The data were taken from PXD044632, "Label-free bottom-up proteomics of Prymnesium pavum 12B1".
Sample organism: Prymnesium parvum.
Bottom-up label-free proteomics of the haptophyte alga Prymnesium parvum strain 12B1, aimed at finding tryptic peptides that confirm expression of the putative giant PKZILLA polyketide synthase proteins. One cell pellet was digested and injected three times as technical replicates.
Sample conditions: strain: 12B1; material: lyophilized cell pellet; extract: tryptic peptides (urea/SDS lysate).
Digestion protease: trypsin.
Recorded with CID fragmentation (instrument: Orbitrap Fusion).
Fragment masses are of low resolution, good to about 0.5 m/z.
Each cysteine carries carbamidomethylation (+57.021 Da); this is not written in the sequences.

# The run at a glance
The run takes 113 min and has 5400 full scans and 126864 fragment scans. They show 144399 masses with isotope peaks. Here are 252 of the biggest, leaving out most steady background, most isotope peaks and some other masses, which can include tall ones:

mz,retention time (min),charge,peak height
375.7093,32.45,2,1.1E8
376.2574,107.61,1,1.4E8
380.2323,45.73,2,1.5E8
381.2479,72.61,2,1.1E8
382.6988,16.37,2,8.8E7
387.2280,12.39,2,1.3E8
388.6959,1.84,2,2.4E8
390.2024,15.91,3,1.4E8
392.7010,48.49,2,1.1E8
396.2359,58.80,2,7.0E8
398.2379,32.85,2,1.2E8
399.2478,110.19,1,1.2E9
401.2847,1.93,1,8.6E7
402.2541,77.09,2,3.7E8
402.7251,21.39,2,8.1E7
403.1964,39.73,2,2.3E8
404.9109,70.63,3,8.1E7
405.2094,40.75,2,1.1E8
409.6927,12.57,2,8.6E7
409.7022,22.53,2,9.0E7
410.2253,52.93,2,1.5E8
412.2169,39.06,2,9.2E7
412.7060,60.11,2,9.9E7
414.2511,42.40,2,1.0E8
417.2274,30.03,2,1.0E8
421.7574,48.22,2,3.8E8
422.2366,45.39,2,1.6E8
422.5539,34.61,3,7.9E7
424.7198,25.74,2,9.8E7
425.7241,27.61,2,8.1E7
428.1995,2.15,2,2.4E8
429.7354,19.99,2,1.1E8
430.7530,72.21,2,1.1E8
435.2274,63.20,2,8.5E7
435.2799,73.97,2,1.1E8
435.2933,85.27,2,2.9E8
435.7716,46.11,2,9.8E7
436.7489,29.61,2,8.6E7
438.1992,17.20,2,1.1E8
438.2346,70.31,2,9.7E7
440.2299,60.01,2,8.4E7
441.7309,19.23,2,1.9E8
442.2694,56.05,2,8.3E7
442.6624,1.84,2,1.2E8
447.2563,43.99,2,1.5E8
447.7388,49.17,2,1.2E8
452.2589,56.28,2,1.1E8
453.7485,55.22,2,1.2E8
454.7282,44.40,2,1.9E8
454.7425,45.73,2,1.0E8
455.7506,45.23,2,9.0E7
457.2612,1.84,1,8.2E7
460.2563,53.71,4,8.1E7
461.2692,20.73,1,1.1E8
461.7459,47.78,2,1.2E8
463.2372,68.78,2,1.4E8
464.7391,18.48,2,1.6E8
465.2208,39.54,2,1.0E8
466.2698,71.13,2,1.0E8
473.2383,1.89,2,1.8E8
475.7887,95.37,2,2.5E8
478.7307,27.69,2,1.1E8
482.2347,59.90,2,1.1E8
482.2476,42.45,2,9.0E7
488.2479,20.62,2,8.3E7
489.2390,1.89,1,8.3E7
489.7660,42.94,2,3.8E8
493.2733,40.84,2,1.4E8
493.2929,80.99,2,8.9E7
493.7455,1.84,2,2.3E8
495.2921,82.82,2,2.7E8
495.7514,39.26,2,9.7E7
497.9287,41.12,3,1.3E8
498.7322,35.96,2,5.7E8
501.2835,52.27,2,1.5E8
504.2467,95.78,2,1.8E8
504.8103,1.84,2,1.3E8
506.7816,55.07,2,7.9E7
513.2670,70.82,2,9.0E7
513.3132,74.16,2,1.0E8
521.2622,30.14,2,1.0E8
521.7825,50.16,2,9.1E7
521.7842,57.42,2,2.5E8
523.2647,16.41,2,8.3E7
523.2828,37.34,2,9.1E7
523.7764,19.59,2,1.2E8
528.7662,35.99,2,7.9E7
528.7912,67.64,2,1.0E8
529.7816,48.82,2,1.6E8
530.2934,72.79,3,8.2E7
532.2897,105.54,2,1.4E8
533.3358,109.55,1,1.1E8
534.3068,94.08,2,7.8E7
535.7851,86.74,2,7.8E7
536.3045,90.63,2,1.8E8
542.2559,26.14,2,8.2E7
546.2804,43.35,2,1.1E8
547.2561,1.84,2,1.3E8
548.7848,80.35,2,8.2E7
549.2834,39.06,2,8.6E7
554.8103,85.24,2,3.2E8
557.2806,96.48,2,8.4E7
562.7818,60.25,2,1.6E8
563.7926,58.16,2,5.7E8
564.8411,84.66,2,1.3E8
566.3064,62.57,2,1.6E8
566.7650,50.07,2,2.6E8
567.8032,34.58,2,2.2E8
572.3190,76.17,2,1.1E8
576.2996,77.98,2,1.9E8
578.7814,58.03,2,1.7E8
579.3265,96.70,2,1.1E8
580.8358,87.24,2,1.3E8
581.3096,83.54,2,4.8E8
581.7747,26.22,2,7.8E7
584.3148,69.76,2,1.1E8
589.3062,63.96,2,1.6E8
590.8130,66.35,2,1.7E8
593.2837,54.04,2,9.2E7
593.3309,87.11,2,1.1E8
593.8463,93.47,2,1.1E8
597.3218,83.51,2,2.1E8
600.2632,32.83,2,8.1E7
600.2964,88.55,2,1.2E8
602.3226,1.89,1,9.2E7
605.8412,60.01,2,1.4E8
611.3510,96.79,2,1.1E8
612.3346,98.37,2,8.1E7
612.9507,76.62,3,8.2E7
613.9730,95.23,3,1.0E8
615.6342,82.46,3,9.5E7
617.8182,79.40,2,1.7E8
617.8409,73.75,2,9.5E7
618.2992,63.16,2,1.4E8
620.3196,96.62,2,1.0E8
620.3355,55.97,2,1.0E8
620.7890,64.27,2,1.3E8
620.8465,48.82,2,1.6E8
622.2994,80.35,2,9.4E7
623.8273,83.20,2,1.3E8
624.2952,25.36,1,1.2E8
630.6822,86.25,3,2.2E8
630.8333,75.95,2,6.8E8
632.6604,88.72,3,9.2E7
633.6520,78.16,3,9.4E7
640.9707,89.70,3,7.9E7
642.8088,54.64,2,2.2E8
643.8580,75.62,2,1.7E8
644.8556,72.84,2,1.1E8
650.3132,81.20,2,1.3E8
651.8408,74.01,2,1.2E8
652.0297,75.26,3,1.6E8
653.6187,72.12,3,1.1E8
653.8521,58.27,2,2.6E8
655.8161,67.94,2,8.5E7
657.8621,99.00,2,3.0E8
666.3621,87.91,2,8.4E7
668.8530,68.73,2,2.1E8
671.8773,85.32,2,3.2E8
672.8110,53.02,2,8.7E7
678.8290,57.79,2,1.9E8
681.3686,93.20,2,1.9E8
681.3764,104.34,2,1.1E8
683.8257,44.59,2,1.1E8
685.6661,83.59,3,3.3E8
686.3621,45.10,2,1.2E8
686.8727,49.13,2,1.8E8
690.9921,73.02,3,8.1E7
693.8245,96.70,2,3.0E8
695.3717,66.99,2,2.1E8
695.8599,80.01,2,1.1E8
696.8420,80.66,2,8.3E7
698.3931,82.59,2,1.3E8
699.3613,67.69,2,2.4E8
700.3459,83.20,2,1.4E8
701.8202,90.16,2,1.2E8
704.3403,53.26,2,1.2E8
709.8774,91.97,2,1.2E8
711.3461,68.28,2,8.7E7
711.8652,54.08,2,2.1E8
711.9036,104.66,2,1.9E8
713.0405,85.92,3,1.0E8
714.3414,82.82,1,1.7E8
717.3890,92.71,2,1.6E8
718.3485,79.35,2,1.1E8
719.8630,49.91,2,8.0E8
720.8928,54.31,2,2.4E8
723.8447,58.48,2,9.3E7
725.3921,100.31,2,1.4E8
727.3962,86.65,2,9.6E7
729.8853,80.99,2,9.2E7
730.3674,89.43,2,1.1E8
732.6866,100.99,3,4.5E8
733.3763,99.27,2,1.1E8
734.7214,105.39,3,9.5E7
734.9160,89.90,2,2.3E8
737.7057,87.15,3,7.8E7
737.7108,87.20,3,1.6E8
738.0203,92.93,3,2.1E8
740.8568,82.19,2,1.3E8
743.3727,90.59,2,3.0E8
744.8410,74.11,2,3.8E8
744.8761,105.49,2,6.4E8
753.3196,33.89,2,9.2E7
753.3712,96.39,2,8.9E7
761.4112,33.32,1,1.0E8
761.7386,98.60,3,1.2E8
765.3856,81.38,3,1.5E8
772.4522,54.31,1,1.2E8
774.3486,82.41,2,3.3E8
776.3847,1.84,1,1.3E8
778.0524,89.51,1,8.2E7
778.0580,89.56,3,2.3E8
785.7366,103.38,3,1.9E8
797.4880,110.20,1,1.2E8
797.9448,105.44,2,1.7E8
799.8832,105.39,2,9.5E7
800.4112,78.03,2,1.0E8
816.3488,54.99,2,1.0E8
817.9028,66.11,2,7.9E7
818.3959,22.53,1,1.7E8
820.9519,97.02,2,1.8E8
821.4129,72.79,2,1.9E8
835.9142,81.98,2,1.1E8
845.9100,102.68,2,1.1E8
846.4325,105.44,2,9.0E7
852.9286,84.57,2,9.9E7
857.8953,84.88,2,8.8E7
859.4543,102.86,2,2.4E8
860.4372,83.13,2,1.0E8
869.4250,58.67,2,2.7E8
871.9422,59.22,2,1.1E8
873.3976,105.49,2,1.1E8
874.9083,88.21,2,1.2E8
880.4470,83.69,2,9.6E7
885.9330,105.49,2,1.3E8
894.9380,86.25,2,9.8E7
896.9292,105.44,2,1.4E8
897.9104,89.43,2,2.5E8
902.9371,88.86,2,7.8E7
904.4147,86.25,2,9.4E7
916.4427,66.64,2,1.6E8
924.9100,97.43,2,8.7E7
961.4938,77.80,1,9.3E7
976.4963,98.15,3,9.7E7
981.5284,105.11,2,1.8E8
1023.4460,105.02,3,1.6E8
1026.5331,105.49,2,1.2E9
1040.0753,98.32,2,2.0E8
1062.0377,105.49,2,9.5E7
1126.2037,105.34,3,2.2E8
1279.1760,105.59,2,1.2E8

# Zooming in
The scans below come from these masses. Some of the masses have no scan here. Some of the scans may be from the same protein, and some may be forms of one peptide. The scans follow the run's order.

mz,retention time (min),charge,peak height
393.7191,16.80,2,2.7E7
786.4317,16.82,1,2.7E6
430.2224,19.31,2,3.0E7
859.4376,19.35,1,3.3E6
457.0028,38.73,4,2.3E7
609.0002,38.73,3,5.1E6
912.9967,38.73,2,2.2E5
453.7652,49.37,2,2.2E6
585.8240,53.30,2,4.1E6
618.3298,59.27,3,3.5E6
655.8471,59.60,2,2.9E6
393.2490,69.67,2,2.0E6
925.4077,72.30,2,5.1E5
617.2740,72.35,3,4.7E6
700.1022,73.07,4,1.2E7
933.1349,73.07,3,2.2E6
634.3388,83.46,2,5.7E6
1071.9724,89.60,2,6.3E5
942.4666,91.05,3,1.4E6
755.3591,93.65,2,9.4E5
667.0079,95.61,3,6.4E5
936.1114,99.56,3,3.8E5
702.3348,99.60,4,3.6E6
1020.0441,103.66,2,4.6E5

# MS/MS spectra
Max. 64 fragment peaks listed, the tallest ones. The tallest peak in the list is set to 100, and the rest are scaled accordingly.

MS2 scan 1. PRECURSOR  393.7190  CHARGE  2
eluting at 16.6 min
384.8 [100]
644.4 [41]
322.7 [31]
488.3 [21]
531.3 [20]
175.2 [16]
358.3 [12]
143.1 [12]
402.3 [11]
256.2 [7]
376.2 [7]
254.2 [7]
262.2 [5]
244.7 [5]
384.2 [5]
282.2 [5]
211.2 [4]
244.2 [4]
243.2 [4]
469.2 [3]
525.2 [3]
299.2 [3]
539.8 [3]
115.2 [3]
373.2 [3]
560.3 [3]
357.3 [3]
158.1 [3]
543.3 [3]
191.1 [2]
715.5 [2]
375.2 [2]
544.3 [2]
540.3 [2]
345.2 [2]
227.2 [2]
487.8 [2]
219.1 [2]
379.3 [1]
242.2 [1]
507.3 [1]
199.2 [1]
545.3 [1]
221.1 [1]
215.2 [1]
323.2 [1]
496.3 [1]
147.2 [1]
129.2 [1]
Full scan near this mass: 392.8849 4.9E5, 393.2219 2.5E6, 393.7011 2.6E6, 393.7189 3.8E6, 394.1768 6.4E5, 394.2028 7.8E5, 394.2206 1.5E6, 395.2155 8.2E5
Proposed sequence: AALEGTPK, very strong, 99%
Matched peaks:
  115.2 a(2)+
  143.1 b(2)+
  147.2 y(1)+
  244.2 y(2)+
  256.2 b(3)+
  322.7 y(6)++
  345.2 y(3)+
  358.3 y(7)++
  384.2 y(4)-H2O+
  384.8 precursor-H2O++
  402.3 y(4)+
  525.2 b(6)-H2O+
  531.3 y(5)+
  543.3 b(6)+
  644.4 y(6)+
  715.5 y(7)+

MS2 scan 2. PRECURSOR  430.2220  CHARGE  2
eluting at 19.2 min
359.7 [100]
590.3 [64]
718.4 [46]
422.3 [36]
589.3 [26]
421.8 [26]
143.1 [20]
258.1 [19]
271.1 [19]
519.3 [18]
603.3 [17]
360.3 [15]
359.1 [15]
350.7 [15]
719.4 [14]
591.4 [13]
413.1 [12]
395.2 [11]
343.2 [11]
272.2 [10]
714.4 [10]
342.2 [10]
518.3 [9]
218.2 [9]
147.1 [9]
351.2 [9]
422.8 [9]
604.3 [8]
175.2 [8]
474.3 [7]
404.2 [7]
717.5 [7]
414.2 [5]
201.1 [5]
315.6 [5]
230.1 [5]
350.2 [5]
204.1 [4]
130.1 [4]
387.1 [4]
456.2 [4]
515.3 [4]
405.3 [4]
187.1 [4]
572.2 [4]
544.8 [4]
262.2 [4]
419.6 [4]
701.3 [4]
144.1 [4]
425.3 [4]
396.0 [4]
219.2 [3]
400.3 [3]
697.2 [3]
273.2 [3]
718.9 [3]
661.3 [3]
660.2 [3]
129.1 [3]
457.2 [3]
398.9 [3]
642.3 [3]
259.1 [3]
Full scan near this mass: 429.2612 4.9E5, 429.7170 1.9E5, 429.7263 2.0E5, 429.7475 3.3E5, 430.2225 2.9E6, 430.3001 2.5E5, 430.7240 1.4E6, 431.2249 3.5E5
Proposed sequence: AAQANWAK, very strong, 99%
Matched peaks:
  129.1 y(1)-H2O+
  130.1 y(1)-NH3+
  143.1 b(2)+
  147.1 y(1)+
  201.1 y(2)-NH3+
  218.2 y(2)+
  271.1 b(3)+
  342.2 b(4)+
  359.1 y(6)++
  404.2 y(3)+
  456.2 b(5)+
  518.3 y(4)+
  589.3 y(5)+
  642.3 b(6)+

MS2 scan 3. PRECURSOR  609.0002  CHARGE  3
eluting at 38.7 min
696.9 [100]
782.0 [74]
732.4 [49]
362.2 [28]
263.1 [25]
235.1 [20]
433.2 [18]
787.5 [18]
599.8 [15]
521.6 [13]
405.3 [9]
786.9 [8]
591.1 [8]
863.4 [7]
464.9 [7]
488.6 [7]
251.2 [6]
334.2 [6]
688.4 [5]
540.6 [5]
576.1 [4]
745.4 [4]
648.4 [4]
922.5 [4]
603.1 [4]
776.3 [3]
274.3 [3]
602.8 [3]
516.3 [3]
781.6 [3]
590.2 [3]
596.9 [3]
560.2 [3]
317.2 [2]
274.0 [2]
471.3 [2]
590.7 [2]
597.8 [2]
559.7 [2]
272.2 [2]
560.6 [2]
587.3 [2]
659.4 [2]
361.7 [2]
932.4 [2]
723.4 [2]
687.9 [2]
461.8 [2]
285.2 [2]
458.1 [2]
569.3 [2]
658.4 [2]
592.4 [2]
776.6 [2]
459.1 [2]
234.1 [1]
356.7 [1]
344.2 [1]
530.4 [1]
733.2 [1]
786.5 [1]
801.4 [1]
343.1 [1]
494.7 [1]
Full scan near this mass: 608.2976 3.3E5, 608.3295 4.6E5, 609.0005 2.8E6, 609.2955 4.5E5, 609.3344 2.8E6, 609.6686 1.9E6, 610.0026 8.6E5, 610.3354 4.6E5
Proposed sequence: VYVAPSASKPITHAEVR, very strong, 99%
Matched peaks:
  235.1 a(2)+
  263.1 b(2)+
  274.3 y(2)+
  334.2 a(3)+
  362.2 b(3)+
  405.3 a(4)+
  433.2 b(4)+
  521.6 y(15)+++
  648.4 y(12)++
  688.4 b(7)+
  696.9 y(13)++
  732.4 y(14)++
  782.0 y(15)++
  863.4 y(16)++
  922.5 y(8)+

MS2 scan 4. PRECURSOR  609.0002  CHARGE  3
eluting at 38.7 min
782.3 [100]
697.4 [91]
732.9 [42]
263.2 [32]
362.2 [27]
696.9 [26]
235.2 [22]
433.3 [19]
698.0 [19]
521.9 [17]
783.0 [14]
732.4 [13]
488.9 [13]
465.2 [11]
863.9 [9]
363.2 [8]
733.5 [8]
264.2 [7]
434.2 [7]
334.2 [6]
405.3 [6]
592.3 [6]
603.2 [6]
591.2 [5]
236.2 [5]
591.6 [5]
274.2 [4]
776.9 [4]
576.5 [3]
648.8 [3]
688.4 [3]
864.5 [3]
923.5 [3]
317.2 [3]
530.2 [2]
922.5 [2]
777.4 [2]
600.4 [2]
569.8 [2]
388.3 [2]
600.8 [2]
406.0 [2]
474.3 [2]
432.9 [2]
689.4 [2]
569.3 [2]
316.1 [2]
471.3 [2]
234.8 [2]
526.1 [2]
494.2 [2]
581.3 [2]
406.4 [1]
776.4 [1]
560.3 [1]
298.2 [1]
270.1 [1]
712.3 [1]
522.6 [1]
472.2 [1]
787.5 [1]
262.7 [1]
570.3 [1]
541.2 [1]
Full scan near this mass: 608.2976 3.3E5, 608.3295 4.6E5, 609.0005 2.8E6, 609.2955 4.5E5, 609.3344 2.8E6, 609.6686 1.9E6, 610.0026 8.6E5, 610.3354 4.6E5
The same precursor as scan 3 and at about the same time. The peaks in common include scan 3's b(7)+, y(2)+, y(8)+, y(13)++, y(14)++, y(15)++, y(15)+++ and y(16)++.
Proposed sequence: VYVAPSASKPITHAEVR, very strong, 99%
Matched peaks:
  235.2 a(2)+
  263.2 b(2)+
  274.2 y(2)+
  334.2 a(3)+
  362.2 b(3)+
  363.2 b(3)+ 13C
  433.3 b(4)+
  434.2 b(4)+ 13C
  465.2 y(13)+++
  488.9 y(14)+++
  521.9 y(15)+++
  530.2 b(5)+
  603.2 precursor-H2O+++
  688.4 b(7)+
  689.4 b(7)+ 13C
  697.4 y(13)++
  732.9 y(14)++
  782.3 y(15)++
  863.9 y(16)++
  922.5 y(8)+

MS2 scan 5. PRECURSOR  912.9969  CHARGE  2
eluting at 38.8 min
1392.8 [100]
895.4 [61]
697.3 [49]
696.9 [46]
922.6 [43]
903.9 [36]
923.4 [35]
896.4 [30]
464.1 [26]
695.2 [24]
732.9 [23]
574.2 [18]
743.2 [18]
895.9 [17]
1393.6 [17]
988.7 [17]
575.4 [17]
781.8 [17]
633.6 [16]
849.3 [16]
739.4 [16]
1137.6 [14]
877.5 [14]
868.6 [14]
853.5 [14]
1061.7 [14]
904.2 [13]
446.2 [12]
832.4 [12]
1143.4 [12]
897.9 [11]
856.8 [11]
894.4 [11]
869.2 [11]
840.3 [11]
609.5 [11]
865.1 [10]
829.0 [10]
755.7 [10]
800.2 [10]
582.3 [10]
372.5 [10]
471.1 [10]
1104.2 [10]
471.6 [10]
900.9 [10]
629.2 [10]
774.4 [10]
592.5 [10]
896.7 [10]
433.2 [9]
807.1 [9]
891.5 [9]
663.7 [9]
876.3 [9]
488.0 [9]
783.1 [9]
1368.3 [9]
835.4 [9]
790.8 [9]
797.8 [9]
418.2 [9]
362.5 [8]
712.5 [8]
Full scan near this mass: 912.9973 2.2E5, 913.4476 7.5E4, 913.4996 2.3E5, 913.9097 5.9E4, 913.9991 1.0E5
The same neutral mass as scan 3, in a different charge state and at about the same time. The peaks in common include that scan's b(4)+, y(8)+ and y(13)++.
Proposed sequence: VYVAPSASKPITHAEVR, strong, 90%
Matched peaks:
  433.2 b(4)+
  697.3 y(13)++
  712.5 y(6)+
  903.9 precursor-H2O++
  922.6 y(8)+
  1137.6 y(10)+
  1392.8 y(13)+
  1393.6 y(13)+ 13C

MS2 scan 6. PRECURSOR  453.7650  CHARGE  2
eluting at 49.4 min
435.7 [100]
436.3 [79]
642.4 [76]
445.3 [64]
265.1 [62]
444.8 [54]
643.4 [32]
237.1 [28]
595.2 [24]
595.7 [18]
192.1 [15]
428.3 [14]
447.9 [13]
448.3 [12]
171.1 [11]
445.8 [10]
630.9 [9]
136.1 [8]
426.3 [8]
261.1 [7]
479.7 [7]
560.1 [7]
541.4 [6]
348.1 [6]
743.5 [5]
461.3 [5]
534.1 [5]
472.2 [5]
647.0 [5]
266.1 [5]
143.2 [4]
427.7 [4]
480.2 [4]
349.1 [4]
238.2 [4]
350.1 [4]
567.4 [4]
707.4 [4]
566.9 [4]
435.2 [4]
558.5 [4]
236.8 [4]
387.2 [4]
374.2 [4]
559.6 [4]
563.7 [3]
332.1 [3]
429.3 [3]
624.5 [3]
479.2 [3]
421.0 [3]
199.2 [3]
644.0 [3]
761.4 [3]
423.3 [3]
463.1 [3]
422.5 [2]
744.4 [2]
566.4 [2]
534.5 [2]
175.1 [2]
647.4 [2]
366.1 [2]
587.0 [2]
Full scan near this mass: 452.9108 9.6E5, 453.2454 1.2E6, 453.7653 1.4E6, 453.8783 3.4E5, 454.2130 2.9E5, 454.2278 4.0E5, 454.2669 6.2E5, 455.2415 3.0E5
Proposed sequence: YTTIPIAK, weak, 60% or another sequence or form, weak, 40%
Matched peaks:
  237.1 a(2)+
  265.1 b(2)+
  348.1 b(3)-H2O+
  366.1 b(3)+
  428.3 y(4)+
  429.3 y(4)+ 13C
  445.3 precursor-H2O++
  461.3 b(4)-H2O+
  541.4 y(5)+
  624.5 y(6)-H2O+
  642.4 y(6)+
  643.4 y(6)+ 13C
  743.5 y(7)+
  744.4 y(7)+ 13C

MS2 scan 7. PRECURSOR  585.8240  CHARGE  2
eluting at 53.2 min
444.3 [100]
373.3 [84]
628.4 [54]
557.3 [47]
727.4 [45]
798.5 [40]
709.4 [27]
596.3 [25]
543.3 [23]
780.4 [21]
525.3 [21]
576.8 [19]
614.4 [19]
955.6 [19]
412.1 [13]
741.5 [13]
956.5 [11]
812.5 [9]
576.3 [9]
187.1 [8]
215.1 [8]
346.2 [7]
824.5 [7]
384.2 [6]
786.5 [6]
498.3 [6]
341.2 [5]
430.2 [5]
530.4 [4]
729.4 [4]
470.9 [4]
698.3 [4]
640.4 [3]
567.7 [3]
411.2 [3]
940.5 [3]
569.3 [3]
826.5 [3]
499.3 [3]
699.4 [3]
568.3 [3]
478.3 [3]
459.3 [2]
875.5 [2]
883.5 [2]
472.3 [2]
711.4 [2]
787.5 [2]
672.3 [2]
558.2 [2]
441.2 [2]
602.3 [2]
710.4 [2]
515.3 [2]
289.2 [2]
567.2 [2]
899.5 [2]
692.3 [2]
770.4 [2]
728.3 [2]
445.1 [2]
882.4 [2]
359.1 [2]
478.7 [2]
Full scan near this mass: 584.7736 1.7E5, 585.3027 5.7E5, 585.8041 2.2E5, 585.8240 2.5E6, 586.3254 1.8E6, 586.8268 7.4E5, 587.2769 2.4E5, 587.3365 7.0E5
Proposed sequence: ETQALALAPTR, very strong, 99%
Matched peaks:
  341.2 b(3)-H2O+
  373.3 y(3)+
  412.1 b(4)-H2O+
  430.2 b(4)+
  444.3 y(4)+
  470.9 y(9)++
  525.3 b(5)-H2O+
  543.3 b(5)+
  557.3 y(5)+
  558.2 y(5)+ 13C
  576.8 precursor-H2O++
  596.3 b(6)-H2O+
  614.4 b(6)+
  628.4 y(6)+
  709.4 b(7)-H2O+
  727.4 b(7)+
  728.3 b(7)+ 13C
  741.5 y(7)+
  780.4 b(8)-H2O+
  798.5 b(8)+
  812.5 y(8)+
  940.5 y(9)+

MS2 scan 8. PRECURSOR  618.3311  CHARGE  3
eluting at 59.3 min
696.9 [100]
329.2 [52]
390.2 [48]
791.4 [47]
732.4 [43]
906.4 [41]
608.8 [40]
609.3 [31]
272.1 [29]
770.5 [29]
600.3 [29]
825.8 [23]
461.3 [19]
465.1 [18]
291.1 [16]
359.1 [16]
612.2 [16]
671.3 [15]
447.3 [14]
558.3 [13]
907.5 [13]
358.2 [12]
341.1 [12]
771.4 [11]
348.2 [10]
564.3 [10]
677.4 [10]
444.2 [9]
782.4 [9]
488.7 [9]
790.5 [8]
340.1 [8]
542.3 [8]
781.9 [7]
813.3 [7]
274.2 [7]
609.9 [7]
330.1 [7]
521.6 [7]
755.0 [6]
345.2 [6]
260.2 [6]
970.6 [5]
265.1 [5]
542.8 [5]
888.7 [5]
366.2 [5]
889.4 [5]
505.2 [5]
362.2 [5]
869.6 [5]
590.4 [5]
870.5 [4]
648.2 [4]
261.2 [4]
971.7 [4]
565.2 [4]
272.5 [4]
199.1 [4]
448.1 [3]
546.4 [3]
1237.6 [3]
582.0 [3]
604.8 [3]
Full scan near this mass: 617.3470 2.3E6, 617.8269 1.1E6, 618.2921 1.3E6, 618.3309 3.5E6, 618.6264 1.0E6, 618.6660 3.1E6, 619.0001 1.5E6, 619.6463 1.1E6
Proposed sequence: (+27.99)-VYVAPSASKPITHAEVR, weak, 40% or another sequence or form, weak, 60%
Matched peaks:
  274.2 y(2)+
  291.1 b(2)+
  362.2 a(3)+
  390.2 b(3)+
  444.2 b(4)-NH3+
  461.3 b(4)+
  465.1 y(13)+++
  488.7 y(14)+++
  558.3 b(5)+
  604.8 y(11)++
  696.9 y(13)++
  732.4 y(14)++
  782.4 y(15)++ or b(15)-NH3++
  790.5 b(15)++

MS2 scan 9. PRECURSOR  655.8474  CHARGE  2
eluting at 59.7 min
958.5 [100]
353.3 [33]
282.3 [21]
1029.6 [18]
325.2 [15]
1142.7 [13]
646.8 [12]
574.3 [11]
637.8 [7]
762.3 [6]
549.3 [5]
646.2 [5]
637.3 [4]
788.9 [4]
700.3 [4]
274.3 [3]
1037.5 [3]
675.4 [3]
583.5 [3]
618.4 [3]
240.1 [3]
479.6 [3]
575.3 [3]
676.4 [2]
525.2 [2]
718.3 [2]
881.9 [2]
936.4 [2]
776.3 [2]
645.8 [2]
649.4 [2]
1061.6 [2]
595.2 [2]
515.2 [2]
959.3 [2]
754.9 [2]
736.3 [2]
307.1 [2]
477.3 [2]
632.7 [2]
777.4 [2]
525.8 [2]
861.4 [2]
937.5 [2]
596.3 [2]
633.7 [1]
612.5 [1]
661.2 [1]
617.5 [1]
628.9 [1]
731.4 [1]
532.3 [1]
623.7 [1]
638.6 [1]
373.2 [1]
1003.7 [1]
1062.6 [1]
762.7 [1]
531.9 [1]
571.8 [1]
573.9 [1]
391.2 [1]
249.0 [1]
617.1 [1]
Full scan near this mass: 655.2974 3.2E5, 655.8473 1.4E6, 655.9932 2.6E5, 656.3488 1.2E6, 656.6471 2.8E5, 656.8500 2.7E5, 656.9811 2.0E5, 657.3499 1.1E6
Proposed sequence: PALAPVTEEEVR, very strong, 99%
Matched peaks:
  274.3 y(2)+
  282.3 b(3)+
  325.2 a(4)+
  353.3 b(4)+
  549.3 b(6)+
  646.8 precursor-H2O++
  958.5 y(8)+
  959.3 y(8)+ 13C
  1029.6 y(9)+
  1037.5 b(10)+
  1142.7 y(10)+

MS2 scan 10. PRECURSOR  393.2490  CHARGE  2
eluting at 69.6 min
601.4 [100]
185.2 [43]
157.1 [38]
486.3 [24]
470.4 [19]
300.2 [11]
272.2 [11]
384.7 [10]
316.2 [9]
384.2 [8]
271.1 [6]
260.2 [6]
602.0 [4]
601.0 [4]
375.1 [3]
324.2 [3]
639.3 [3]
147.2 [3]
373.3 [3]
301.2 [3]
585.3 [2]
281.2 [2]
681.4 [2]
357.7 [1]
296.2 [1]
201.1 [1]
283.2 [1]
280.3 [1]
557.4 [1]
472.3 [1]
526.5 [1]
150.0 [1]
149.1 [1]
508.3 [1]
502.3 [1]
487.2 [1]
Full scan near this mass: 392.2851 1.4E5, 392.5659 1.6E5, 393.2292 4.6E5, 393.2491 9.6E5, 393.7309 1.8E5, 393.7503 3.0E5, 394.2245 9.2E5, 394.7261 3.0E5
Proposed sequence: AIMPILK, very strong, 99%
Matched peaks:
  147.2 y(1)+
  157.1 a(2)+
  185.2 b(2)+
  260.2 y(2)+
  316.2 b(3)+
  373.3 y(3)+
  384.2 precursor-H2O++
  470.4 y(4)+
  601.4 y(5)+
  639.3 b(6)+

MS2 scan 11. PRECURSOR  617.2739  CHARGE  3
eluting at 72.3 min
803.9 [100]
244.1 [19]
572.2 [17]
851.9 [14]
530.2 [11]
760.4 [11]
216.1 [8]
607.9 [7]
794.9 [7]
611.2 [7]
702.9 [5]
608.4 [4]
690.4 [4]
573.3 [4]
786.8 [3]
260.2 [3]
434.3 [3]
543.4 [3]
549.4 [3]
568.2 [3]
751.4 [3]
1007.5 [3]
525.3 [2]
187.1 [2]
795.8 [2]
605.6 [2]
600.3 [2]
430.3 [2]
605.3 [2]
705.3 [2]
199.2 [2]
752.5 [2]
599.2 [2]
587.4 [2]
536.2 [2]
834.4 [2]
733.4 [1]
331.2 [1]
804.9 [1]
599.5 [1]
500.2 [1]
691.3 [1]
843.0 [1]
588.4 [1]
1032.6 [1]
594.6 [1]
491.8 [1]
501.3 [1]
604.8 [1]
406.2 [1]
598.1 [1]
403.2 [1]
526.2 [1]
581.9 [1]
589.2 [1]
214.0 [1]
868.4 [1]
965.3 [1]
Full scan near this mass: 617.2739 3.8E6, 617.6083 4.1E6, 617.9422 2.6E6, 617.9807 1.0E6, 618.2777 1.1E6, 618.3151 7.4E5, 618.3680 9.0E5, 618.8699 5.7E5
Proposed sequence: GWSDCVYDNHQVEIK, very strong, 99%
Matched peaks:
  216.1 a(2)+
  244.1 b(2)+
  260.2 y(2)+
  434.3 y(7)++
  530.2 y(13)-H2O+++
  549.4 b(9)++
  702.9 y(11)++
  751.4 y(12)-H2O++
  760.4 y(12)++
  786.8 b(13)-H2O++
  794.9 y(13)-H2O++
  803.9 y(13)++

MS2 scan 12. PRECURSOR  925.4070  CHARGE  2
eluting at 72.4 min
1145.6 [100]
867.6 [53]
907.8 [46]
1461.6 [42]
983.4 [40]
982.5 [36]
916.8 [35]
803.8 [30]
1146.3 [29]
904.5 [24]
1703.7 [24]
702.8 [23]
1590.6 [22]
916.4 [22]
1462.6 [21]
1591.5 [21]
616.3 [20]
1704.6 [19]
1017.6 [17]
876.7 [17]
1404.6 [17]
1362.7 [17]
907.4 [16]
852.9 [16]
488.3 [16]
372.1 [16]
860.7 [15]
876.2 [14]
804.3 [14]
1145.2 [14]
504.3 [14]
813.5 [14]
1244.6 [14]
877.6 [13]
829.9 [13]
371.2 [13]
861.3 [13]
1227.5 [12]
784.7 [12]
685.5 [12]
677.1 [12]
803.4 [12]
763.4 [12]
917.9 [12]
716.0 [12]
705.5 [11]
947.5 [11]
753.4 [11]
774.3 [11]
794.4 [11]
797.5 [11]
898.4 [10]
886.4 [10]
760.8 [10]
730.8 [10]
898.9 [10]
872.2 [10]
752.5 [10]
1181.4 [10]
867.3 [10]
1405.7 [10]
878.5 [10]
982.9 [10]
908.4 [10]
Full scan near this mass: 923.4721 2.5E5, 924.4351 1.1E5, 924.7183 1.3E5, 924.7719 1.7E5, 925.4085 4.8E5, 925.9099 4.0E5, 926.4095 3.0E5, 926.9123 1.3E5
Proposed sequence: GWSDCVYDNHQVEIK, very strong, 99%
Matched peaks:
  371.2 y(3)-H2O+
  488.3 y(4)+
  616.3 y(5)+
  702.8 y(11)++
  753.4 y(6)+
  803.8 y(13)++
  867.6 y(7)+
  916.8 precursor-H2O++
  982.5 y(8)+
  983.4 b(8)+
  1145.6 y(9)+
  1244.6 y(10)+
  1404.6 y(11)+
  1405.7 y(11)+ 13C
  1461.6 b(12)+
  1462.6 b(12)+ 13C
  1590.6 b(13)+
  1591.5 b(13)+ 13C
  1703.7 b(14)+
  1704.6 b(14)+ 13C

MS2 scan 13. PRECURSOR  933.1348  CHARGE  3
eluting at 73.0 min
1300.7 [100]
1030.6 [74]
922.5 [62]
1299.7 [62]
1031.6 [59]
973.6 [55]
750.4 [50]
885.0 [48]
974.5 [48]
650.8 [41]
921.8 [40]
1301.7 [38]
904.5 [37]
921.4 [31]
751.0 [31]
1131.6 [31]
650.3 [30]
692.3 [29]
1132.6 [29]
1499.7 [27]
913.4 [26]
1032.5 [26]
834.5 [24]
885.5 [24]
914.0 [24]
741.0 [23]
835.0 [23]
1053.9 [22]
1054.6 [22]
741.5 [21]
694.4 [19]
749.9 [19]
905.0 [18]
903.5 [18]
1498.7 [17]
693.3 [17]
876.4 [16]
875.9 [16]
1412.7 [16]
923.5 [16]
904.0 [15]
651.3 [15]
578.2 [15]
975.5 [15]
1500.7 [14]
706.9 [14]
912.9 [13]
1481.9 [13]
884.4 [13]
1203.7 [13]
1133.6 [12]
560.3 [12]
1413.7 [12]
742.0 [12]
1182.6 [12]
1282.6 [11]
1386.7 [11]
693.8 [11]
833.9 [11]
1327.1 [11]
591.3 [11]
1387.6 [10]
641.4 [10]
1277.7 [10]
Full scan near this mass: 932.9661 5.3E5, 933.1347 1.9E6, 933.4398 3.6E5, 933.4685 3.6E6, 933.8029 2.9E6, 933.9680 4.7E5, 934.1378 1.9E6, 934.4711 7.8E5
Proposed sequence: IFLHHSSVPYTESPATGPAITESEVK, strong, 90%
Matched peaks:
  591.3 y(5)+
  650.8 y(13)++
  692.3 y(6)+
  693.3 y(6)+ 13C
  693.8 y(14)++
  741.0 b(13)-H2O++
  833.9 b(15)++
  876.4 y(8)+
  903.5 b(8)-H2O+
  904.0 b(17)-H2O++
  912.9 b(17)++
  921.4 b(8)+
  973.6 y(9)+
  1030.6 y(10)+
  1031.6 y(10)+ 13C
  1131.6 y(11)+
  1282.6 b(11)+
  1299.7 y(13)+
  1386.7 y(14)+
  1387.6 y(14)+ 13C
  1498.7 b(13)+

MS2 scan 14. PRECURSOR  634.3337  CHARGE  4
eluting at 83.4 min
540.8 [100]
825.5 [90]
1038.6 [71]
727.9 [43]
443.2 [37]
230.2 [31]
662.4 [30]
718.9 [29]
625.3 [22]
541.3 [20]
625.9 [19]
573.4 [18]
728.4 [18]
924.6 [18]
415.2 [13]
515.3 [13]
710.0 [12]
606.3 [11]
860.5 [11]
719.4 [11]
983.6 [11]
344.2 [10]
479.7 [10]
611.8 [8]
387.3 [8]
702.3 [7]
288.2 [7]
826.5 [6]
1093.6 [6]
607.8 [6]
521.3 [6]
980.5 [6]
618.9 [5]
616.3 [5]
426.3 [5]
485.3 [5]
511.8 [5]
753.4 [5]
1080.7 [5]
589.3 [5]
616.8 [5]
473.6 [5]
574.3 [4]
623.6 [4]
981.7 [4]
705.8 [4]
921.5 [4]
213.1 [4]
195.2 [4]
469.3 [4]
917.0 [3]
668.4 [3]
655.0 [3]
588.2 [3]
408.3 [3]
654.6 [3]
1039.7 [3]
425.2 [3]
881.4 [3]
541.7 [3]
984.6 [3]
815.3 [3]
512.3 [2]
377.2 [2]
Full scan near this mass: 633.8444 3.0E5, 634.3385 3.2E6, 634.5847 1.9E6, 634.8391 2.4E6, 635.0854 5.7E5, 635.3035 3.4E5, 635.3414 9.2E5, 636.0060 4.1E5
Proposed sequence: IFLHHSSVPFSTTPPALEPVTEK, strong, 90%
Matched peaks:
  377.2 y(3)+
  408.3 y(7)++
  540.8 y(10)++
  573.4 y(5)+
  574.3 y(5)+ 13C
  611.8 b(17)+++
  702.3 y(6)+
  718.9 b(13)-H2O++
  727.9 b(13)++
  815.3 y(7)+
  860.5 b(16)++
  917.0 b(17)++
  921.5 b(8)+
  983.6 y(9)+
  984.6 y(9)+ 13C
  1080.7 y(10)+

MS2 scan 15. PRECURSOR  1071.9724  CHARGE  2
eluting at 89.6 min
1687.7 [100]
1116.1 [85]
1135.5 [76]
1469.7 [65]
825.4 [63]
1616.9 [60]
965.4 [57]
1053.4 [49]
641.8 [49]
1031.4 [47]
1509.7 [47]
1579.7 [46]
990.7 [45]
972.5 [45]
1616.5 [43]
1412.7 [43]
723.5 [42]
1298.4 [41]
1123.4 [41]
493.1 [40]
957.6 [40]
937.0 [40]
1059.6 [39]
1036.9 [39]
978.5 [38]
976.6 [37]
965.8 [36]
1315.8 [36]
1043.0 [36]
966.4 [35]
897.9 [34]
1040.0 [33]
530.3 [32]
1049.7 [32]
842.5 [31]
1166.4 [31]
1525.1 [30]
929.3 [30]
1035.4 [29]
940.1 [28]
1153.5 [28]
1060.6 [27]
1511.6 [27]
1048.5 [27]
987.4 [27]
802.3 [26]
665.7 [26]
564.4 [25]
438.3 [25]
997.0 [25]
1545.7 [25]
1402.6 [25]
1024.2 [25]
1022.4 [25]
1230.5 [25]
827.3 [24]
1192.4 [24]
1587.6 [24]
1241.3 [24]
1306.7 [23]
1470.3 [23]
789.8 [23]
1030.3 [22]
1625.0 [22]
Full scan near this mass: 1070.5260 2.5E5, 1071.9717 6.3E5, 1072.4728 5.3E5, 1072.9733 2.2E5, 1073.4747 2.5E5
Proposed sequence: GDIGIAM(+15.99)GNYYFTCATTGSK, very strong, 99%
Matched peaks:
  438.3 b(5)-H2O+
  493.1 y(5)+
  564.4 y(6)+
  825.4 y(8)+
  827.3 b(9)-H2O+
  972.5 y(9)+
  1135.5 y(10)+
  1153.5 b(11)-H2O+
  1298.4 y(11)+
  1402.6 b(13)-NH3+
  1412.7 y(12)+
  1469.7 y(13)+
  1579.7 b(14)+
  1616.9 y(14)+
  1687.7 y(15)+

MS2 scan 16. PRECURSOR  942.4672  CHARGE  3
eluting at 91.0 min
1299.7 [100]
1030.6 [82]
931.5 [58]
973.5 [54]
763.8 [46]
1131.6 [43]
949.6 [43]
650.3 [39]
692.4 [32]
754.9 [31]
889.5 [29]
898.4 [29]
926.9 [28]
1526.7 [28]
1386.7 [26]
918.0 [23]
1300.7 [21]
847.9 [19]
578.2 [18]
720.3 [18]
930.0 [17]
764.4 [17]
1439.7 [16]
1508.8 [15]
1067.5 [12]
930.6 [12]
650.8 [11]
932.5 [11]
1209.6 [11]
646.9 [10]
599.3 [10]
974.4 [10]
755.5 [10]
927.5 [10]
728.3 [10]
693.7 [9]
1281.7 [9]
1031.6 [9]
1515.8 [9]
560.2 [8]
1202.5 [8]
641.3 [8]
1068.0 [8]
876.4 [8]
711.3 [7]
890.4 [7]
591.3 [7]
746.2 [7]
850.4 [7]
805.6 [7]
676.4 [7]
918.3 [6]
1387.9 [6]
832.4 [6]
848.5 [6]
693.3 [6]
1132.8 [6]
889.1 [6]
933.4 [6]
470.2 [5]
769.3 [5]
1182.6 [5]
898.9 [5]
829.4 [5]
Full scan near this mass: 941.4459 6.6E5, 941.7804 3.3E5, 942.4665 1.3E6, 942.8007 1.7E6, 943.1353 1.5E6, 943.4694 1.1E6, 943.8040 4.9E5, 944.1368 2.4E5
Against scan 13, this peptide measures about 28.00 Da heavier. The peaks in common include that scan's y(8)+, y(9)+, y(10)+, y(11)+, y(13)+, y(13)++, y(14)+ and y(14)++. Moved by the same mass, divided by the ion's charge: that scan's b(8)+ to 949.6, b(13)+ to 1526.7, b(15)++ to 847.9, b(17)++ to 926.9.
Proposed sequence: (+27.99)-IFLHHSSVPYTESPATGPAITESEVK, moderate, 80% or another sequence or form, very weak, 20%
Matched peaks:
  591.3 y(5)+
  599.3 b(16)+++
  650.3 y(13)++
  676.4 b(5)+
  692.4 y(6)+
  693.3 y(6)+ 13C
  693.7 y(14)++
  720.3 b(12)++
  754.9 b(13)-H2O++
  763.8 b(13)++
  805.6 y(7)+
  832.4 b(7)-H2O+
  847.9 b(15)++
  850.4 b(7)+
  876.4 y(8)+
  889.5 b(16)-H2O++ or y(25)-H2O+++
  898.4 b(16)++
  918.0 b(17)-H2O++
  926.9 b(17)++
  930.0 y(18)-H2O++
  931.5 b(8)-H2O+
  932.5 b(8)-H2O+ 13C
  949.6 b(8)+
  973.5 y(9)+
  974.4 y(9)+ 13C
  1030.6 y(10)+
  1031.6 y(10)+ 13C
  1067.5 b(20)++
  1131.6 y(11)+
  1132.8 y(11)+ 13C
  1182.6 b(22)++
  1202.5 y(12)+
  1209.6 b(10)+
  1281.7 b(24)-H2O++ or y(13)-H2O+
  1299.7 y(13)+
  1300.7 y(13)+ 13C
  1386.7 y(14)+
  1387.9 y(14)+ 13C
  1439.7 b(12)+
  1515.8 y(15)+
  1526.7 b(13)+

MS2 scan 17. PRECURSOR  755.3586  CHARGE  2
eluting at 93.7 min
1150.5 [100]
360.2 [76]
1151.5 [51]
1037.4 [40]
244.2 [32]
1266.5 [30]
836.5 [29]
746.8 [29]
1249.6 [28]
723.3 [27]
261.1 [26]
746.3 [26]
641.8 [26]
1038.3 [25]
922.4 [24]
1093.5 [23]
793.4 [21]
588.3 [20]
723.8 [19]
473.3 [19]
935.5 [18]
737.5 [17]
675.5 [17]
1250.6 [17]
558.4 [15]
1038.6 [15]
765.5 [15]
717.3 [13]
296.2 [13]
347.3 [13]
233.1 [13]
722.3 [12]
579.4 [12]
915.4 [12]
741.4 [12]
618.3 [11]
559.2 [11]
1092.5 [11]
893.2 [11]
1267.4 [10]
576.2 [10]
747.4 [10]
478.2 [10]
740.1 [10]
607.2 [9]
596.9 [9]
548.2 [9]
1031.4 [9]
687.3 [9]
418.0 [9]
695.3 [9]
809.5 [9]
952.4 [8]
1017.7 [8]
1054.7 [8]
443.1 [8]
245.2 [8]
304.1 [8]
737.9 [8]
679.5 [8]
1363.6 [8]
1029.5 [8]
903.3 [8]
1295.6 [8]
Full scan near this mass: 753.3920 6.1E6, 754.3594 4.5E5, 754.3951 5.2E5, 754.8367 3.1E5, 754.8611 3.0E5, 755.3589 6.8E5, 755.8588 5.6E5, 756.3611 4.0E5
Proposed sequence: M(+15.99)LVLDEADEMLSK, very strong, 99%
Matched peaks:
  233.1 a(2)+
  261.1 b(2)+
  347.3 y(3)+
  360.2 b(3)+
  473.3 b(4)+
  478.2 y(4)+
  588.3 b(5)+
  717.3 b(6)+
  722.3 y(6)+
  746.3 precursor-H2O++
  793.4 y(7)+
  903.3 b(8)+
  922.4 y(8)+
  1037.4 y(9)+
  1038.3 y(9)+ 13C
  1150.5 y(10)+
  1151.5 y(10)+ 13C
  1249.6 y(11)+
  1250.6 y(11)+ 13C
  1363.6 b(12)+

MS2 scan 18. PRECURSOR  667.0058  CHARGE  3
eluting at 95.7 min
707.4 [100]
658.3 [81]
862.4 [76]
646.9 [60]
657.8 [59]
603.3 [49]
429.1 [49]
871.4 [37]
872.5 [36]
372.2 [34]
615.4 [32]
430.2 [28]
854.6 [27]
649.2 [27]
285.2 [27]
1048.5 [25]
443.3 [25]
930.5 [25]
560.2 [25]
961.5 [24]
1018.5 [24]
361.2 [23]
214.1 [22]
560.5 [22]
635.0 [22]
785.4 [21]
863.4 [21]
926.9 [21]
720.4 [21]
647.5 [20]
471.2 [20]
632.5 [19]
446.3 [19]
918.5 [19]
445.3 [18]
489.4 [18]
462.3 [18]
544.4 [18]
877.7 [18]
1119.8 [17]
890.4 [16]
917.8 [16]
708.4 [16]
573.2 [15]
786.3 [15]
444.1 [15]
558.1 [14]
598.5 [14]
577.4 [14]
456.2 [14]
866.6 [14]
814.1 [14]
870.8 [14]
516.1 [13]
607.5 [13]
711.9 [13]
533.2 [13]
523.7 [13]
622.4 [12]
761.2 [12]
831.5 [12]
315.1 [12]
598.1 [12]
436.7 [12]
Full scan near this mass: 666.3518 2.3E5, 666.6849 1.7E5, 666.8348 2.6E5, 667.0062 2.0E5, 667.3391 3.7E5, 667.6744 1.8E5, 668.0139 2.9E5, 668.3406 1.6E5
Proposed sequence: KGDLQSSDVTNFFAQTIK, very strong, 99%
Matched peaks:
  361.2 y(3)+
  489.4 y(4)+
  516.1 b(10)++
  560.2 y(5)+
  573.2 b(11)++
  646.9 b(12)++
  707.4 y(6)+
  708.4 y(6)+ 13C
  720.4 b(13)++ or y(13)-H2O++
  831.5 b(8)+
  854.6 y(7)+
  870.8 b(16)++
  926.9 b(17)++ or y(17)-H2O++
  930.5 b(9)+

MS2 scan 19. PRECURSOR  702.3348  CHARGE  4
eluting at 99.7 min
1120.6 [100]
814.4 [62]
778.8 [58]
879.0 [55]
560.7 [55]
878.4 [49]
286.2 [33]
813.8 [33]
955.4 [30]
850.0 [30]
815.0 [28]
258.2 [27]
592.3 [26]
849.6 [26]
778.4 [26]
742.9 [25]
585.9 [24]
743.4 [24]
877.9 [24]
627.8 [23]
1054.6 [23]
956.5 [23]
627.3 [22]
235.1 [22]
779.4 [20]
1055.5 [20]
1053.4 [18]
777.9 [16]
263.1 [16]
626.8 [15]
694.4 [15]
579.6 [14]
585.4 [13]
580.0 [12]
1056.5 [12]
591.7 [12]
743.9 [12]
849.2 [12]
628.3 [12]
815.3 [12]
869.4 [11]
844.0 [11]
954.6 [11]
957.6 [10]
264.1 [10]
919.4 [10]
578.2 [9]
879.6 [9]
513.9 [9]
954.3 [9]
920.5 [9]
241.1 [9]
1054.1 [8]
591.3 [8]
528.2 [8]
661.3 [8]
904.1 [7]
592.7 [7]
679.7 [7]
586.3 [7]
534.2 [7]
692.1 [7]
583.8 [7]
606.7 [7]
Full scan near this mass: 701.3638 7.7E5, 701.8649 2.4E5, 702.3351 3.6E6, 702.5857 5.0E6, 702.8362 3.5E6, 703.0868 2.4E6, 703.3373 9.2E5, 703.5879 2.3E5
Proposed sequence: VYLDKGDYVQAASNAASELYGYGHSK, strong, 90%
Matched peaks:
  235.1 a(2)+
  263.1 b(2)+
  591.3 y(5)+
  606.7 y(11)++
  626.8 b(11)++
  778.4 y(15)++
  813.8 y(16)++
  877.9 y(17)++ or b(17)++
  954.6 b(8)+
  1053.4 y(9)+ or b(9)+

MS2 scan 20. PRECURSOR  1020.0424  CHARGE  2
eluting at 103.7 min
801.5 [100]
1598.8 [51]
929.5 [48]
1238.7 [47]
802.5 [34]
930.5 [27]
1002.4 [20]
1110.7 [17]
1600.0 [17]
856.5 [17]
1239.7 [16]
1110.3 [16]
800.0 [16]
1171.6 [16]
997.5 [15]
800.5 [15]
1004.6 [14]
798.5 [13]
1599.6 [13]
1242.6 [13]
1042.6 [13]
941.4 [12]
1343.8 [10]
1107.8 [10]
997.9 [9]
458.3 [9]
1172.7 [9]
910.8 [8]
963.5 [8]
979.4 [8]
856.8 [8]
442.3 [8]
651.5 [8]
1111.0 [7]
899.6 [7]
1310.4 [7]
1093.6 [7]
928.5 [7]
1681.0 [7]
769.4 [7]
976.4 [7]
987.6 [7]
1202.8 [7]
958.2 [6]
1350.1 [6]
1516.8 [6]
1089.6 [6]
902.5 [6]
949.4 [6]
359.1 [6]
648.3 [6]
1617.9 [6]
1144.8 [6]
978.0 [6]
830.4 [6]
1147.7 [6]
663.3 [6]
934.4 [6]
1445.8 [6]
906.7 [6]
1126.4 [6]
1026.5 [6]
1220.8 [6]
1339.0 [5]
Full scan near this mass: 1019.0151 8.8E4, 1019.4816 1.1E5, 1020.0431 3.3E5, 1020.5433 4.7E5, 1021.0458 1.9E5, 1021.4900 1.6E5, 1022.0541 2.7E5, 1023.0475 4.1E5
Proposed sequence: EVVLPASTAELQPDMVALR, very strong, 99%
Matched peaks:
  359.1 y(3)+
  458.3 y(4)+
  769.4 a(8)+
  800.0 y(15)++
  801.5 y(7)+
  802.5 y(7)+ 13C
  856.5 y(16)++
  929.5 y(8)+
  930.5 y(8)+ 13C
  979.4 b(10)-H2O+
  997.5 b(10)+
  1042.6 y(9)+
  1110.7 b(11)+
  1171.6 y(10)+
  1172.7 y(10)+ 13C
  1220.8 b(12)-H2O+
  1238.7 b(12)+
  1239.7 b(12)+ 13C
  1242.6 y(11)+
  1343.8 y(12)+
  1598.8 y(15)+
  1599.6 y(15)+ 13C
  1681.0 b(16)+

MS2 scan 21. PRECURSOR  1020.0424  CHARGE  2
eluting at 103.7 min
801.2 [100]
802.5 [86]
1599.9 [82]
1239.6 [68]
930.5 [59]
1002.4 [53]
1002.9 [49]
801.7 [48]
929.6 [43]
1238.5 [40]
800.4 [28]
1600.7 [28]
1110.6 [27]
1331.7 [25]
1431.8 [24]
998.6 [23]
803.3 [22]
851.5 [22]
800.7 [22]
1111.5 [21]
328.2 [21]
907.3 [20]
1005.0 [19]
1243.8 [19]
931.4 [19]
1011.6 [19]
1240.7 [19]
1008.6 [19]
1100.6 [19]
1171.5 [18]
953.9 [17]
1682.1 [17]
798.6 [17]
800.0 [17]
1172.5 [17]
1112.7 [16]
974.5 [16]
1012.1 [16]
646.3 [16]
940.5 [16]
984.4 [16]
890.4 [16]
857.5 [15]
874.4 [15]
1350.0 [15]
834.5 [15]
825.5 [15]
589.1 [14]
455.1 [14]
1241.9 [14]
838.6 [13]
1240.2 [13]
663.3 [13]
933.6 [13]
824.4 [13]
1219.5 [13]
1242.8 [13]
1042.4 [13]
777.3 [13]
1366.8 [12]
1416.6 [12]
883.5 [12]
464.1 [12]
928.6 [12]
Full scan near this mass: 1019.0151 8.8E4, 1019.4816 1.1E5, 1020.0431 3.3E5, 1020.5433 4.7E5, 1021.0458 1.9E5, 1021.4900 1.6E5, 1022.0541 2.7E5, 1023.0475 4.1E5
Same precursor as scan 20 and at about the same time. Shared peaks include that scan's b(11)+, b(12)+, y(7)+, y(8)+, y(9)+, y(10)+ and y(15)++.
Proposed sequence: EVVLPASTAELQPDMVALR, strong, 90%
Matched peaks:
  328.2 b(3)+
  589.1 y(5)+
  800.0 y(15)++
  801.2 y(7)+
  929.6 y(8)+
  1042.4 y(9)+
  1110.6 b(11)+
  1111.5 b(11)+ 13C
  1171.5 y(10)+
  1238.5 b(12)+

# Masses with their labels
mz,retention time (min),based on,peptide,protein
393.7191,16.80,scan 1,AALEGTPK,Uncharacterized protein (A0AB34IPZ0)
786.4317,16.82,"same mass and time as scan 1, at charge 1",AALEGTPK,Uncharacterized protein (A0AB34IPZ0)
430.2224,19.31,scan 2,AAQANWAK,Uncharacterized protein (A0AB34IPZ0)
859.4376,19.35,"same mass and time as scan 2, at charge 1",AAQANWAK,Uncharacterized protein (A0AB34IPZ0)
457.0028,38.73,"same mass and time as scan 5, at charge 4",VYVAPSASKPITHAEVR,Uncharacterized protein (A0AB34IPZ0)
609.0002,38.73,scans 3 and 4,VYVAPSASKPITHAEVR,Uncharacterized protein (A0AB34IPZ0)
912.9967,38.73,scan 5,VYVAPSASKPITHAEVR,Uncharacterized protein (A0AB34IPZ0)
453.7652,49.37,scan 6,YTTIPIAK (uncertain),"Uncharacterized protein (A0AB34KCB0), if the peptide is right"
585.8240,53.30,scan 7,ETQALALAPTR,RNA helicase (A0AB34K721)
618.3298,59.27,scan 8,(+27.99)-VYVAPSASKPITHAEVR (only a guess),"Uncharacterized protein (A0AB34IPZ0), if the peptide is right"
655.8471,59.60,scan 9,PALAPVTEEEVR,Uncharacterized protein (A0AB34IPZ0)
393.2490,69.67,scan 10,AIMPILK,RNA helicase (A0AB34K721)
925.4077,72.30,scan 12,GWSDCVYDNHQVEIK,Uncharacterized protein (A0AB34IPZ0)
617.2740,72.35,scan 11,GWSDCVYDNHQVEIK,Uncharacterized protein (A0AB34IPZ0)
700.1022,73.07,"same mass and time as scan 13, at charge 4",IFLHHSSVPYTESPATGPAITESEVK,Uncharacterized protein (A0AB34IPZ0)
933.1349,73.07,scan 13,IFLHHSSVPYTESPATGPAITESEVK,Uncharacterized protein (A0AB34IPZ0)
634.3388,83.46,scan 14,IFLHHSSVPFSTTPPALEPVTEK,Uncharacterized protein (A0AB34IPZ0)
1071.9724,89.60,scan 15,GDIGIAM(+15.99)GNYYFTCATTGSK,Uncharacterized protein (A0AB34IPZ0)
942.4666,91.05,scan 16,(+27.99)-IFLHHSSVPYTESPATGPAITESEVK (uncertain),"Uncharacterized protein (A0AB34IPZ0), if the peptide is right"
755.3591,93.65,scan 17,M(+15.99)LVLDEADEMLSK,RNA helicase (A0AB34K721)
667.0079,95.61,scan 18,KGDLQSSDVTNFFAQTIK,Uncharacterized protein (A0AB34KCB0)
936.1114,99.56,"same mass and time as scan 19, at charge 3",VYLDKGDYVQAASNAASELYGYGHSK,Uncharacterized protein (A0AB34IPZ0)
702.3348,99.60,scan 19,VYLDKGDYVQAASNAASELYGYGHSK,Uncharacterized protein (A0AB34IPZ0)
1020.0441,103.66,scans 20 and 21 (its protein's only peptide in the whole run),EVVLPASTAELQPDMVALR,Aminotransferase class I/classII large domain-containing protein (A0AB34JP76) (rests on one peptide)

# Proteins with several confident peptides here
- Scans 1, 2, 3, 4, 5, 9, 11, 12, 13, 14, 15 and 19: 9 peptides of Uncharacterized protein (AB1Y20_011375, A0AB34IPZ0). These scans cover residues 41-48, 54-78, 211-236, 252-277, 393-404, 507-526, 545-567 and 658-672 of its 722 residues. Scans 8 and 16 may belong here too.
- Scans 7, 10 and 17: 3 peptides of RNA helicase (AB1Y20_001007, A0AB34K721). These scans cover residues 49-55, 87-97 and 164-176 of its 299 residues.